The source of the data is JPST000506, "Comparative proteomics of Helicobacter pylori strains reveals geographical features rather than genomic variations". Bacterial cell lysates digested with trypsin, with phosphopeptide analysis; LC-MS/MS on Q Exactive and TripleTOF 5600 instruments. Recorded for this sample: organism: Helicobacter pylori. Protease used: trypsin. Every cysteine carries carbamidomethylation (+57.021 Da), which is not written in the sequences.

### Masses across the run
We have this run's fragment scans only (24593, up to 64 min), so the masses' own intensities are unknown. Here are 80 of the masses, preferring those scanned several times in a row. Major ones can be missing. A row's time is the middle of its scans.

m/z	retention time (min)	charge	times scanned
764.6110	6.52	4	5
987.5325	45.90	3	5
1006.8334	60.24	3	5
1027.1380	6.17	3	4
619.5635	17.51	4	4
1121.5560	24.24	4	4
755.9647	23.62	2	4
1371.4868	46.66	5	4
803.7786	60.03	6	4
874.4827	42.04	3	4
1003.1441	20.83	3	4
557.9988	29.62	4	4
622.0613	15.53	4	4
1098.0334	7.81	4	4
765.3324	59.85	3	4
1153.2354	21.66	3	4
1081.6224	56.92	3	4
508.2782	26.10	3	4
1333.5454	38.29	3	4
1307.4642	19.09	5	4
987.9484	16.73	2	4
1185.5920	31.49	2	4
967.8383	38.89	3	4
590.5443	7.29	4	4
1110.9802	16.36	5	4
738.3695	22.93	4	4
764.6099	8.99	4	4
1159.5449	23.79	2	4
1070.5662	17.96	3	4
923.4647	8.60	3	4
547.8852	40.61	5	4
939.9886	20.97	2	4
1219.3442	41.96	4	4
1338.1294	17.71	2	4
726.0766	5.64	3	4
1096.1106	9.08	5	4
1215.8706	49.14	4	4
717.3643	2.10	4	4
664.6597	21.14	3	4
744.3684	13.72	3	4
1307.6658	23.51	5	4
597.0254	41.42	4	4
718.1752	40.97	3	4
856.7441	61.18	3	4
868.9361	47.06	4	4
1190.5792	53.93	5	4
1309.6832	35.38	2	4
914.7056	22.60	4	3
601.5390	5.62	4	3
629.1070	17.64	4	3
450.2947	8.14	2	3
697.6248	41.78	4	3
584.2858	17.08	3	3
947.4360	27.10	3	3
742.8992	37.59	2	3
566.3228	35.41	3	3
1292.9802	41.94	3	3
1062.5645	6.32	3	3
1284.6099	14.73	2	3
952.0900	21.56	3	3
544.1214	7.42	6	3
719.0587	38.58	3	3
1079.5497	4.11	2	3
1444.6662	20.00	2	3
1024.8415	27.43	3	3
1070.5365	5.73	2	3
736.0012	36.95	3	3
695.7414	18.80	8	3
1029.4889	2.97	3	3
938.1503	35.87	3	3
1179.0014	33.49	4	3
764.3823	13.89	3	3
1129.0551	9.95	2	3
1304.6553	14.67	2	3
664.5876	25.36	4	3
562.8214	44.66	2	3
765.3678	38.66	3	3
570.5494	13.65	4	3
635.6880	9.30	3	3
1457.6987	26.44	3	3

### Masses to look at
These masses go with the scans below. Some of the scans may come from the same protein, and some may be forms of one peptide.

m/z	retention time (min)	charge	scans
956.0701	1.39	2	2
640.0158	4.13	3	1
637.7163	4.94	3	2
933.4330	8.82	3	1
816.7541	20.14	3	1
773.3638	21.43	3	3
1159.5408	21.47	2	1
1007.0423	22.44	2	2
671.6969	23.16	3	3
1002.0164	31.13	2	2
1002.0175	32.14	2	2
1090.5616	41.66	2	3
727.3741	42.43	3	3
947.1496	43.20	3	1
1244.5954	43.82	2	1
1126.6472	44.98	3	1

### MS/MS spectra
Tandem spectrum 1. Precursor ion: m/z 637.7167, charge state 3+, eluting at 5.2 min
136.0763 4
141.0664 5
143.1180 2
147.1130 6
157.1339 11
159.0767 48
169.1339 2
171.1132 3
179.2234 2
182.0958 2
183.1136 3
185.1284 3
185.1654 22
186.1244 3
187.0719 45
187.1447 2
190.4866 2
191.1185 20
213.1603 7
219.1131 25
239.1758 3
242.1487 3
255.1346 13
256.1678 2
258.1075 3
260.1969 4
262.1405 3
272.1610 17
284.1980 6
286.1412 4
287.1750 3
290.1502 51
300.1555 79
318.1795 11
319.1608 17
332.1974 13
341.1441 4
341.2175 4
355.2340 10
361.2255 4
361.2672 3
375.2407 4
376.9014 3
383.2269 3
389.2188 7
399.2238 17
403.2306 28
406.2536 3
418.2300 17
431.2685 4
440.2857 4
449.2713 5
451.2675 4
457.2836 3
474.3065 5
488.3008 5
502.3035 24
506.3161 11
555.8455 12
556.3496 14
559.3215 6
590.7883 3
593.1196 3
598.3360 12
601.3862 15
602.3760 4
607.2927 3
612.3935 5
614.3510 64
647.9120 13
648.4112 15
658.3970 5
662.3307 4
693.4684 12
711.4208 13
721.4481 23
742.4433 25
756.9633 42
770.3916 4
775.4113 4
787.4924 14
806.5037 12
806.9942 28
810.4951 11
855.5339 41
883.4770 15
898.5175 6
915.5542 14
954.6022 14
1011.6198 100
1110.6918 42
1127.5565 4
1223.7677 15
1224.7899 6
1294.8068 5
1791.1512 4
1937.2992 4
Peptide call: DALVAFALVGVLKPVVGDK
Estimated confidence: confident
Source protein: D-3-phosphoglycerate dehydrogenase (F7218_05910, A0A1Q9G2Z5)
Fragment matches: 143.1180 internal VA-CO, 147.1130 y1, 157.1339 internal AL-CO, 159.0767 a2, 171.1132 internal VA, 185.1284 internal AL, 185.1654 internal LV-CO, 187.0719 b2, 191.1185 internal AF-CO, 213.1603 internal LV, 219.1131 internal AF, 256.1678 internal VGV, 262.1405 y2, 272.1610 a3, 284.1980 internal ALV, 290.1502 internal AFA, 300.1555 b3, 318.1795 internal VAF, 319.1608 y3, 332.1974 internal FAL, 341.2175 internal ALVG, 355.2340 internal ALVA, 389.2188 internal VAFA, 399.2238 b4, 418.2300 y4, 431.2685 internal LVAF, 506.3161 y10^2+, 555.8455 y11^2+, 556.3496 y11^2+ 13C, 612.3935 y12^2+, 614.3510 y6, 647.9120 y13^2+, 648.4112 y13^2+ 13C, 721.4481 y14^2+, 742.4433 y7, 756.9633 y15^2+, 806.5037 y16^2+, 855.5339 y8, 954.6022 y9, 1011.6198 y10, 1110.6918 y11, 1223.7677 y12, 1294.8068 y13

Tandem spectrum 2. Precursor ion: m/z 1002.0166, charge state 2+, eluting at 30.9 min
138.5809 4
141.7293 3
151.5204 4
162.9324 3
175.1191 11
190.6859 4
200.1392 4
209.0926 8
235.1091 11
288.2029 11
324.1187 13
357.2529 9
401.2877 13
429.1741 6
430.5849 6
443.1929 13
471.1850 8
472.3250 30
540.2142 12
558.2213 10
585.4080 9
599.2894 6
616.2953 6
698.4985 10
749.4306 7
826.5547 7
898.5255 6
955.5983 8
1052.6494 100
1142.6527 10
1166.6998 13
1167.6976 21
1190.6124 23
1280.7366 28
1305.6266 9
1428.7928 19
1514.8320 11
Peptide call: EPDFSFNNPEQLLALIR
Estimated confidence: confident
Source protein: NYN domain-containing protein (F7218_05405, A0A7K1P1D0)
Fragment matches: 175.1191 y1, 209.0926 b2-H2O, 235.1091 internal FS, 288.2029 y2, 324.1187 b3-H2O, 401.2877 y3, 471.1850 b4-H2O, 472.3250 y4, 558.2213 b5-H2O, 585.4080 y5, 698.4985 y6, 826.5547 y7, 955.5983 y8, 1052.6494 y9, 1166.6998 y10, 1280.7366 y11, 1514.8320 y13

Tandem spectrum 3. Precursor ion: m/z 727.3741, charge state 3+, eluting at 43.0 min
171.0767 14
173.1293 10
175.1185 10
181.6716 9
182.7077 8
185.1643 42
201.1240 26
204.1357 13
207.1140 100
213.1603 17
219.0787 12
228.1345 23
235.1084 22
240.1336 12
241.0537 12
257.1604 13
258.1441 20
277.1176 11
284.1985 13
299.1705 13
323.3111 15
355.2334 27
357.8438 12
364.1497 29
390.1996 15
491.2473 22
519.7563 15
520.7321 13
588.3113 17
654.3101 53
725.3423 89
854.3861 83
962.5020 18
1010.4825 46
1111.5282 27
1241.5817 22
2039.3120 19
Peptide call: LVAAINAVTSETGVEAYTDQK
Estimated confidence: confident
Source protein: Flagellin A (flaA, P0A0S1)
Fragment matches: 173.1293 internal VT-CO, 185.1643 a2, 201.1240 internal VT, 207.1140 internal AY-CO, 213.1603 b2, 228.1345 internal IN, 235.1084 internal AY, 257.1604 y2-H2O, 258.1441 y2-NH3, 284.1985 b3, 299.1705 internal AIN, 355.2334 b4, 364.1497 internal EAY, 390.1996 y3, 491.2473 y4, 654.3101 y5, 725.3423 y6, 854.3861 y7, 1010.4825 y9, 1111.5282 y10

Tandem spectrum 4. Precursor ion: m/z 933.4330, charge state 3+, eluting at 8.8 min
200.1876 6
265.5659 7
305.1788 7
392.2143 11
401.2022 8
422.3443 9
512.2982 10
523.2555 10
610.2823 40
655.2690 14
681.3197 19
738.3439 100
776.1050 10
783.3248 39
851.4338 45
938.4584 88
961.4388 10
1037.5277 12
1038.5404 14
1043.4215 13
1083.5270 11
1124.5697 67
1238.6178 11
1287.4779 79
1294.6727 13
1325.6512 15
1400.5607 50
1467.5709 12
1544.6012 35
Peptide call: CGGHFIQMEDEISGISVSLGASMSGTK
Estimated confidence: fairly confident
Source protein: 2-oxoglutarate synthase subunit alpha (BIZ48_02815, A0A0K9MSJ2)
Fragment matches: 305.1788 y3, 392.2143 y4, 523.2555 y5, 610.2823 y6, 681.3197 y7, 738.3439 y8, 783.3248 b7-NH3, 851.4338 y9, 938.4584 y10, 1037.5277 y11, 1043.4215 b9-NH3, 1124.5697 y12, 1287.4779 b11-NH3, 1294.6727 y14, 1400.5607 b12-NH3, 1544.6012 b14-NH3

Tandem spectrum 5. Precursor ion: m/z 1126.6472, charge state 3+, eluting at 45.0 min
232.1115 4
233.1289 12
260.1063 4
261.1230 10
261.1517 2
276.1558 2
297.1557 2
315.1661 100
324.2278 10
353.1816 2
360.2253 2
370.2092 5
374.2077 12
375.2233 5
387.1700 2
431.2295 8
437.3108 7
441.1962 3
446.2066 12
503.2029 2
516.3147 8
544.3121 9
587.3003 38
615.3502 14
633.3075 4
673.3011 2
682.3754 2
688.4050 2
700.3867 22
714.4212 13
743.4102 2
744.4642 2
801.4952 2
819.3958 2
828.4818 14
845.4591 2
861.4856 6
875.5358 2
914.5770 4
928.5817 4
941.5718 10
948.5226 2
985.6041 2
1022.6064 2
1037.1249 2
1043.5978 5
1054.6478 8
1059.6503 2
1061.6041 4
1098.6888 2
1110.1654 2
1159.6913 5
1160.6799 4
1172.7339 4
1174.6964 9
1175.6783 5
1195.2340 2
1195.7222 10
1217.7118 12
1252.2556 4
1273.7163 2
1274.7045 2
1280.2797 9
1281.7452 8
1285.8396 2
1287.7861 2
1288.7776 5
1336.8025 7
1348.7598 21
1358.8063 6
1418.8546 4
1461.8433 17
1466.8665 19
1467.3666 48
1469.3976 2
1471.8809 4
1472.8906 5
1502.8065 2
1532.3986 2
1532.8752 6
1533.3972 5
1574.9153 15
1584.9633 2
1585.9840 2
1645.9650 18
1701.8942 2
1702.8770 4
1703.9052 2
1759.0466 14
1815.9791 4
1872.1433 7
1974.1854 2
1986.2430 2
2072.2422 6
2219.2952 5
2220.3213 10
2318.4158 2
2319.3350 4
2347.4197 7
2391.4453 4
Peptide call: SVQMPYLGLAVFSLLLALIMYLLKLPDVEK
Estimated confidence: tentative
Next best: SVQMPYLGLAVFSLILALIMYLLKLPDVEK, tentative
Source protein: Putative glucose/galactose transporter (gluP, O25788)
Fragment matches under the best match: 232.1115 internal QM-CO, 233.1289 internal PY-CO, 260.1063 internal QM, 261.1230 internal PY, 276.1558 y2, 297.1557 b3-H2O, 315.1661 b3, 374.2077 internal PYL, 375.2233 y3, 431.2295 internal PYLG, 441.1962 internal PDVE, 446.2066 b4, 544.3121 internal PYLGL, 587.3003 y5, 615.3502 internal PYLGLA, 682.3754 y6-H2O, 700.3867 y6, 819.3958 b7, 828.4818 y7, 941.5718 y8, 1054.6478 y9, 1110.1654 y19^2+, 1159.6913 y20^2+, 1195.2340 y21^2+, 1217.7118 y10, 1280.2797 y23^2+, 1336.8025 y24^2+, 1348.7598 y11, 1461.8433 y12, 1466.8665 y26^2+, 1467.3666 y26^2+ 13C, 1532.3986 y27^2+, 1574.9153 y13, 1645.9650 y14, 1759.0466 y15, 1872.1433 y16, 2072.2422 y18, 2219.2952 y19, 2318.4158 y20

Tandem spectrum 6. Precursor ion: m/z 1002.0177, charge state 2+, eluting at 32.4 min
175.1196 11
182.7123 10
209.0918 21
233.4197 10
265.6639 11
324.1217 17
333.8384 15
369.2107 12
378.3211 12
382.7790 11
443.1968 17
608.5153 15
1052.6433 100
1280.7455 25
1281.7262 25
Same precursor as scan 2, but 2 min later. The peaks in common include scan 2's y1, y9 and y11.
Peptide call: EPDFSFNNPEQLLALIR
Estimated confidence: tentative
Source protein: NYN domain-containing protein (F7218_05405, A0A7K1P1D0), if the peptide is right
Fragment matches: 175.1196 y1, 209.0918 b2-H2O, 324.1217 b3-H2O, 1052.6433 y9, 1280.7455 y11

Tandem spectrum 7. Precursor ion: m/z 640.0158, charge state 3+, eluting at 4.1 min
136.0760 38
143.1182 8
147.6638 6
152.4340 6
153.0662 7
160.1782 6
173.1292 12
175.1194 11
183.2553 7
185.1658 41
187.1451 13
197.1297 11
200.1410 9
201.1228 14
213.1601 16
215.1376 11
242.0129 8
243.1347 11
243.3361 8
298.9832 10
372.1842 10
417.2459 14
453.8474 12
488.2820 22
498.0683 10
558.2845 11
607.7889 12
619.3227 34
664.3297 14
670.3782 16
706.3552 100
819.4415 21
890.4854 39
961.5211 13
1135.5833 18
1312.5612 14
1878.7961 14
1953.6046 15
Peptide call: IVSAGELISSAALSMALER
Estimated confidence: confident
Source protein: Aspartokinase (HGK51_05875, A0ABD7CE71)
Fragment matches: 173.1292 internal IS-CO, 175.1194 y1, 185.1658 a2, 201.1228 internal IS, 213.1601 b2, 215.1376 internal EL-CO, 243.1347 internal EL, 417.2459 y3, 488.2820 y4, 619.3227 y5, 670.3782 b7, 706.3552 y6, 819.4415 y7, 890.4854 y8, 961.5211 y9, 1135.5833 y11

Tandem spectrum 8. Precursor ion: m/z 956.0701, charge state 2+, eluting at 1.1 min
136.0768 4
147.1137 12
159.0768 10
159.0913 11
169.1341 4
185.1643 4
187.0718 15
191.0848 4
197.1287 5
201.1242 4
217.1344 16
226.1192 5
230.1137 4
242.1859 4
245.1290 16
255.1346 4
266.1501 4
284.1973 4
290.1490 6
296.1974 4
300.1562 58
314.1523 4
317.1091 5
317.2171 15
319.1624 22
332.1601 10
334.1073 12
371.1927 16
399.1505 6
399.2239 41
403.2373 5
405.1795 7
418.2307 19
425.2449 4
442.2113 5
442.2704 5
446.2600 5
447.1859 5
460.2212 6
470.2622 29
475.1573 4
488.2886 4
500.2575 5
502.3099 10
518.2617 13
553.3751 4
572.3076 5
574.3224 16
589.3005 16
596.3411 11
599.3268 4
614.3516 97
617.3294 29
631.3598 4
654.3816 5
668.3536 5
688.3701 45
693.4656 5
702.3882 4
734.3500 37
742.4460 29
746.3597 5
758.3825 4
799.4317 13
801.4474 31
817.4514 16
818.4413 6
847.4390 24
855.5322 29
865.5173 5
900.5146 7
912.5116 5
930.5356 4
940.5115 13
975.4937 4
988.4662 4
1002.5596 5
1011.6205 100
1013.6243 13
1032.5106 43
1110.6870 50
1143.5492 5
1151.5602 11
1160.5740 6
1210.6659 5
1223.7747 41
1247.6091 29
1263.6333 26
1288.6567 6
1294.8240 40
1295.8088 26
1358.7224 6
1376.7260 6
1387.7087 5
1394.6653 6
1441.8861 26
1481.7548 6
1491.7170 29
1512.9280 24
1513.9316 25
Same neutral mass as scan 1, in a different charge state, but 4 min earlier. Shared peaks include that scan's y4, y6, y7, y8, y10, y11, y12 and y13.
Peptide call: DALVAFALVGVLKPVVGDK
Estimated confidence: confident
Source protein: D-3-phosphoglycerate dehydrogenase (F7218_05910, A0A1Q9G2Z5)
Fragment matches: 147.1137 y1, 159.0768 a2, 169.1341 internal PV-CO, 187.0718 b2, 197.1287 internal PV, 242.1859 internal LK, 284.1973 internal ALV, 290.1490 internal AFA, 296.1974 internal PVV, 300.1562 b3, 319.1624 y3, 371.1927 internal VVGD, 399.2239 b4, 403.2373 internal AFAL, 418.2307 y4, 442.2704 a5, 470.2622 b5, 596.3411 y6-H2O, 599.3268 b6-H2O, 614.3516 y6, 617.3294 b6, 688.3701 b7, 742.4460 y7, 801.4474 b8, 855.5322 y8, 900.5146 b9, 1011.6205 y10, 1110.6870 y11, 1223.7747 y12, 1294.8240 y13, 1441.8861 y14, 1512.9280 y15, 1513.9316 y15 13C
Probably mixed in: LPSVSFSVISMDLPFSQGQICGAEGIK [z=3] - 317.2171 y3, 446.2600 y4, 574.3224 y6, 734.3500 y7, 817.4514 b8, 847.4390 y8, 930.5356 b9, 975.4937 y9, 1032.5106 y10, 1160.5740 y11, 1247.6091 y12, 1263.6333 b12

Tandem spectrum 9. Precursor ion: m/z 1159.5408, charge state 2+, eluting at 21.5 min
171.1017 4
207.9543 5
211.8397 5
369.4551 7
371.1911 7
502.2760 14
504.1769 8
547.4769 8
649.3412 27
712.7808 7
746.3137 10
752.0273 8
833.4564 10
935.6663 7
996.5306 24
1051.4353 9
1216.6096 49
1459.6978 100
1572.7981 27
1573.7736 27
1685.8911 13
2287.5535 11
Peptide call: MDEQELINEGYYAIFGAAGAR
Estimated confidence: fairly confident
Source protein: Aconitate hydratase B (acnB, Q9ZL64)
Fragment matches: 371.1911 internal QEL, 502.2760 y6, 504.1769 b4, 649.3412 y7, 746.3137 b6, 833.4564 y9, 996.5306 y10, 1216.6096 y12, 1459.6978 y14, 1572.7981 y15, 1685.8911 y16

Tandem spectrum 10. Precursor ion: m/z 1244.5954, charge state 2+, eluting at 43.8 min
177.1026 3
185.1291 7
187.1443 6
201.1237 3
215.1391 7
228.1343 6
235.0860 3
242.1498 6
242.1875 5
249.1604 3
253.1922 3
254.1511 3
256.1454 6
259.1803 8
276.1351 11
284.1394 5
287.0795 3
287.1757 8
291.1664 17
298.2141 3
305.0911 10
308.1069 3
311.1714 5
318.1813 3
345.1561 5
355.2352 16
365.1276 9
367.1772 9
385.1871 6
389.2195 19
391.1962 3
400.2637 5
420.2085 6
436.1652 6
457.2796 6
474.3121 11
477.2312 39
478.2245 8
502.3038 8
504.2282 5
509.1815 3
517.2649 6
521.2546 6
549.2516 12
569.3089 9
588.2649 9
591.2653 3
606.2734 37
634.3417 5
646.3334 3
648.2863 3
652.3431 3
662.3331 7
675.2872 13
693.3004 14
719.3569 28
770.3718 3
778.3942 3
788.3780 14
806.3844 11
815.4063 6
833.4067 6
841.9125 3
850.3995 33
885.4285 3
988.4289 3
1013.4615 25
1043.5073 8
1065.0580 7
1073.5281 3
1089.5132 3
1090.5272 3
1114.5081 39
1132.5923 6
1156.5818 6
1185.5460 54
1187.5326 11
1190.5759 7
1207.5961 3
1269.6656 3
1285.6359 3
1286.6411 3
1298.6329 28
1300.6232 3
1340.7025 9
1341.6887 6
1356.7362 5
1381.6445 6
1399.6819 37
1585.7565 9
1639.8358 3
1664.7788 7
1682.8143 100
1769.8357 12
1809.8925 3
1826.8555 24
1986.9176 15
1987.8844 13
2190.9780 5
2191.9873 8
Peptide call: ALIGFCGSPWTLATYMIEGEGSK
Estimated confidence: confident
Source protein: Uroporphyrinogen decarboxylase (hemE, O25325)
Fragment matches: 185.1291 b2, 187.1443 internal TL-CO, 215.1391 internal TL, 256.1454 internal PW-CO, 284.1394 internal PW, 287.0795 internal CGS-H2O, 291.1664 y3, 298.2141 b3, 305.0911 internal CGS, 308.1069 internal FC, 318.1813 internal IGF, 355.2352 b4, 365.1276 internal GFC, 367.1772 internal PWT-H2O, 385.1871 internal PWT, 420.2085 y4, 474.3121 a5, 477.2312 y5, 502.3038 b5, 569.3089 internal PWTLA, 588.2649 y6-H2O, 606.2734 y6, 634.3417 a6, 662.3331 b6, 719.3569 b7, 778.3942 a8, 788.3780 b8-H2O, 806.3844 b8, 833.4067 y15-NH3^2+, 841.9125 y15^2+, 850.3995 y8, 885.4285 y16^2+, 1013.4615 y9, 1089.5132 b10, 1114.5081 y10, 1185.5460 y11, 1190.5759 b11, 1285.6359 b12-H2O, 1286.6411 b12-H2O 13C, 1298.6329 y12, 1399.6819 y13, 1585.7565 y14, 1682.8143 y15, 1769.8357 b16, 1826.8555 y17, 1986.9176 y18, 2190.9780 y20, 2191.9873 y20 13C

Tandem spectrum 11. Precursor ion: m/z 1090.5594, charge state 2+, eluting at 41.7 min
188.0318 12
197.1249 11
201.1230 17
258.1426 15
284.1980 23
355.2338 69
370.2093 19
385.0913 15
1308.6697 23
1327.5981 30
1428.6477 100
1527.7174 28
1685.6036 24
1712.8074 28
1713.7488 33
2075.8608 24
Peptide call: LVAAINAVTSETGVEAYTDQK
Estimated confidence: fairly confident
Source protein: Flagellin A (flaA, P0A0S1)
Fragment matches: 201.1230 internal VT, 258.1426 y2-NH3, 284.1980 b3, 355.2338 b4, 370.2093 internal AAIN, 1327.5981 y12, 1428.6477 y13, 1527.7174 y14, 1712.8074 y16

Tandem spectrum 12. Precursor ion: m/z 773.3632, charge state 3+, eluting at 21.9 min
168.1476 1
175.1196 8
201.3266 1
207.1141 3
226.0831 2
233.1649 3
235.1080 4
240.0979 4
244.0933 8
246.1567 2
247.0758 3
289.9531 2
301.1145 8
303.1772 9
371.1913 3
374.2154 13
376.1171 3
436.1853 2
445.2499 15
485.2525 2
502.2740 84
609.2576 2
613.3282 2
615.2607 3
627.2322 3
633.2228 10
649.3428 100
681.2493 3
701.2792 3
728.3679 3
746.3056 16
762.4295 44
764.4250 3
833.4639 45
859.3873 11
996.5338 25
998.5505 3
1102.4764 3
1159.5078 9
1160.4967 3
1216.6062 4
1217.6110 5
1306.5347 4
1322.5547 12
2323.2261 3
The same neutral mass as scan 9, at another charge and at about the same time. Shared peaks include scan 9's b6, y6, y7, y9, y10 and y12.
Peptide call: MDEQELINEGYYAIFGAAGAR
Estimated confidence: confident
Source protein: Aconitate hydratase B (acnB, Q9ZL64)
Fragment matches: 175.1196 y1, 207.1141 internal YA-CO, 226.0831 internal NE-H2O, 235.1080 internal YA, 244.0933 internal NE, 246.1567 y2, 247.0758 b2, 301.1145 internal NEG, 303.1772 y3, 371.1913 internal QEL, 374.2154 y4, 376.1171 b3, 445.2499 y5, 485.2525 y6-NH3, 502.2740 y6, 633.2228 b5, 649.3428 y7, 746.3056 b6, 762.4295 y8, 833.4639 y9, 859.3873 b7, 996.5338 y10, 1102.4764 b9, 1159.5078 b10, 1216.6062 y12, 1217.6110 y12 13C, 1322.5547 b11

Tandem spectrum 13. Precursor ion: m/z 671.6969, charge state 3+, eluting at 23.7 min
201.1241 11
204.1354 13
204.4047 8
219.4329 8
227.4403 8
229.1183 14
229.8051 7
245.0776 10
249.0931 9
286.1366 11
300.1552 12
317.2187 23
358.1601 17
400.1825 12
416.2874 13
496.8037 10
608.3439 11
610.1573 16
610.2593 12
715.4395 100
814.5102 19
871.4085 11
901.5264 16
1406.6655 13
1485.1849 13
Peptide call: INDGILELDESVGELVLGK
Estimated confidence: fairly confident
Source protein: Phenylalanine--tRNA ligase beta subunit (pheT, A0AAE7P5K8)
Fragment matches: 201.1241 internal LD-CO, 204.1354 y2, 229.1183 internal LD, 245.0776 internal DE, 300.1552 internal GEL, 317.2187 y3, 358.1601 internal ELD, 400.1825 b4, 416.2874 y4, 608.3439 b6-H2O, 715.4395 y7, 814.5102 y8, 901.5264 y9

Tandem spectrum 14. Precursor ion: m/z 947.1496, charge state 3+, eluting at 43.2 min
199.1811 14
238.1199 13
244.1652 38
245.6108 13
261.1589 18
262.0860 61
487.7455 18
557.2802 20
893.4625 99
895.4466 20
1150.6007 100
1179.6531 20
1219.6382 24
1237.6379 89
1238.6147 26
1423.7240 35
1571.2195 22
Peptide call: NM[Oxidation]LSLTLNAANGSISVSGTVFEEDILK
Estimated confidence: tentative
Source protein: D-3-phosphoglycerate dehydrogenase (F7218_05910, A0A1Q9G2Z5), if the peptide is right
Fragment matches: 262.0860 b2, 557.2802 b5-H2O, 893.4625 y7, 1150.6007 y10, 1237.6379 y11, 1423.7240 y13

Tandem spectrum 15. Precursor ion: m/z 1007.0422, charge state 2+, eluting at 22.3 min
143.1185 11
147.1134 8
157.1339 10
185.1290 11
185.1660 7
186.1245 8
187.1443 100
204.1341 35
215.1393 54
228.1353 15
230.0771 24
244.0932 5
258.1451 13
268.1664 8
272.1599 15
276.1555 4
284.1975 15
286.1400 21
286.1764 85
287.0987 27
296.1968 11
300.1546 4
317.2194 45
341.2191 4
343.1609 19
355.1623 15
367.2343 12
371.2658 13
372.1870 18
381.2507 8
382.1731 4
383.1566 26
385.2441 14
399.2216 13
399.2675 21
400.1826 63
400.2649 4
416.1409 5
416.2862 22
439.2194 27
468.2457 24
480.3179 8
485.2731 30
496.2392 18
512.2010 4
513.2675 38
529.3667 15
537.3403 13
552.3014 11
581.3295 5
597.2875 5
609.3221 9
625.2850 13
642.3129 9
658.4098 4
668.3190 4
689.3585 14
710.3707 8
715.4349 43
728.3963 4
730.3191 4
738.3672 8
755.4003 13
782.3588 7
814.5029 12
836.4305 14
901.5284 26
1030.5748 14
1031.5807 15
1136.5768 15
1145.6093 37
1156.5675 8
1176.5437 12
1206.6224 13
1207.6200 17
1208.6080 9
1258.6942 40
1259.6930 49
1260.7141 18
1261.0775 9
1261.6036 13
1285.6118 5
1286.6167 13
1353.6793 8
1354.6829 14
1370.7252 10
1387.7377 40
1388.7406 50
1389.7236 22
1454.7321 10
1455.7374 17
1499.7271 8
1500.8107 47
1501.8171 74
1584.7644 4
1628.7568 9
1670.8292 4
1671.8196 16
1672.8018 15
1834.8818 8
The same neutral mass as scan 13, in a different charge state. Recurring here: scan 13's b4, y2, y3, y4, y7, y8 and y9.
Peptide call: INDGILELDESVGELVLGK
Estimated confidence: confident
Source protein: Phenylalanine--tRNA ligase beta subunit (pheT, A0AAE7P5K8)
Fragment matches: 147.1134 y1, 186.1245 y2-H2O, 204.1341 y2, 228.1353 b2, 284.1975 internal GIL, 286.1400 internal DGI, 287.0987 internal NDG, 300.1546 internal GEL, 317.2194 y3, 343.1609 b3, 372.1870 a4, 382.1731 b4-H2O, 383.1566 b4-NH3, 399.2216 internal DGIL, 399.2675 y4-NH3, 400.1826 b4, 416.2862 y4, 485.2731 a5, 496.2392 b5-NH3, 513.2675 b5, 529.3667 y5, 609.3221 b6-NH3, 658.4098 y6, 715.4349 y7, 738.3672 b7-NH3, 755.4003 b7, 814.5029 y8, 901.5284 y9, 1030.5748 y10, 1031.5807 y10 13C, 1145.6093 y11, 1258.6942 y12, 1259.6930 y12 13C, 1370.7252 y13-NH3, 1387.7377 y13, 1388.7406 y13 13C, 1500.8107 y14, 1501.8171 y14 13C

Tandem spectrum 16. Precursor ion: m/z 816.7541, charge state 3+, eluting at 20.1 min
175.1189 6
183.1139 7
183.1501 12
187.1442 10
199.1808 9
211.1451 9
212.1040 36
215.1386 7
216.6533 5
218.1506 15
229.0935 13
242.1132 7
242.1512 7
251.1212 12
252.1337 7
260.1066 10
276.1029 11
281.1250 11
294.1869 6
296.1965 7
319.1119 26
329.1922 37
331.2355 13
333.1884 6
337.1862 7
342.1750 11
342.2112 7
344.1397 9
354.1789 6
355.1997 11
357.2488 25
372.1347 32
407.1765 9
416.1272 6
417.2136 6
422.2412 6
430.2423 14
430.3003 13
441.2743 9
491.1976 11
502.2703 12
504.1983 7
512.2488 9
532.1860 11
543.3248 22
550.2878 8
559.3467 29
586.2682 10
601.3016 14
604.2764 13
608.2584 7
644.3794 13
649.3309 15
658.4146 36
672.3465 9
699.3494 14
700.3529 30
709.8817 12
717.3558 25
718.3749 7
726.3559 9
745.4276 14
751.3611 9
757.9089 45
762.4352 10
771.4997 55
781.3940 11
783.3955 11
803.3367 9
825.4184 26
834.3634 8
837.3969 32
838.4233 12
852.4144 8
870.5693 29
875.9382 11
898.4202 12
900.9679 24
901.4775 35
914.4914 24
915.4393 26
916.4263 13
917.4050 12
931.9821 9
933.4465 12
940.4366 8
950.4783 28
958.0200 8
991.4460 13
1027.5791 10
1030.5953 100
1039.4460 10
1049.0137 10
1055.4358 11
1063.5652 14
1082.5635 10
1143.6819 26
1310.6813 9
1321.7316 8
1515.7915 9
Peptide call: unassigned

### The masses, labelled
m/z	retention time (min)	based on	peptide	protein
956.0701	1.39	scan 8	DALVAFALVGVLKPVVGDK	D-3-phosphoglycerate dehydrogenase (A0A1Q9G2Z5)
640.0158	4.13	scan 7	IVSAGELISSAALSMALER	Aspartokinase (A0ABD7CE71)
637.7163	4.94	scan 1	DALVAFALVGVLKPVVGDK	D-3-phosphoglycerate dehydrogenase (A0A1Q9G2Z5)
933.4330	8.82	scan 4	CGGHFIQMEDEISGISVSLGASMSGTK	2-oxoglutarate synthase subunit alpha (A0A0K9MSJ2)
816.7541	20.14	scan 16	no label	-
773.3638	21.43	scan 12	MDEQELINEGYYAIFGAAGAR	acnB
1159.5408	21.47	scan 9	MDEQELINEGYYAIFGAAGAR	acnB
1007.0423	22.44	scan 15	INDGILELDESVGELVLGK	pheT
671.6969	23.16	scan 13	INDGILELDESVGELVLGK	pheT
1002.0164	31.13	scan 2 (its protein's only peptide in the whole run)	EPDFSFNNPEQLLALIR	NYN domain-containing protein (A0A7K1P1D0) (rests on one peptide)
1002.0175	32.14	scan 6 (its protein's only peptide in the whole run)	EPDFSFNNPEQLLALIR (uncertain)	NYN domain-containing protein (A0A7K1P1D0), if the peptide is right (rests on one peptide)
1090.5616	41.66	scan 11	LVAAINAVTSETGVEAYTDQK	flaA
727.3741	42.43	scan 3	LVAAINAVTSETGVEAYTDQK	flaA
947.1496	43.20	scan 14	NM[Oxidation]LSLTLNAANGSISVSGTVFEEDILK (uncertain)	D-3-phosphoglycerate dehydrogenase (A0A1Q9G2Z5), if the peptide is right
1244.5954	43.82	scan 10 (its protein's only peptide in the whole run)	ALIGFCGSPWTLATYMIEGEGSK	hemE (rests on one peptide)
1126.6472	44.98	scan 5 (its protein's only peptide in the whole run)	SVQMPYLGLAVFSLLLALIMYLLKLPDVEK (I or L uncertain)	gluP (rests on one peptide)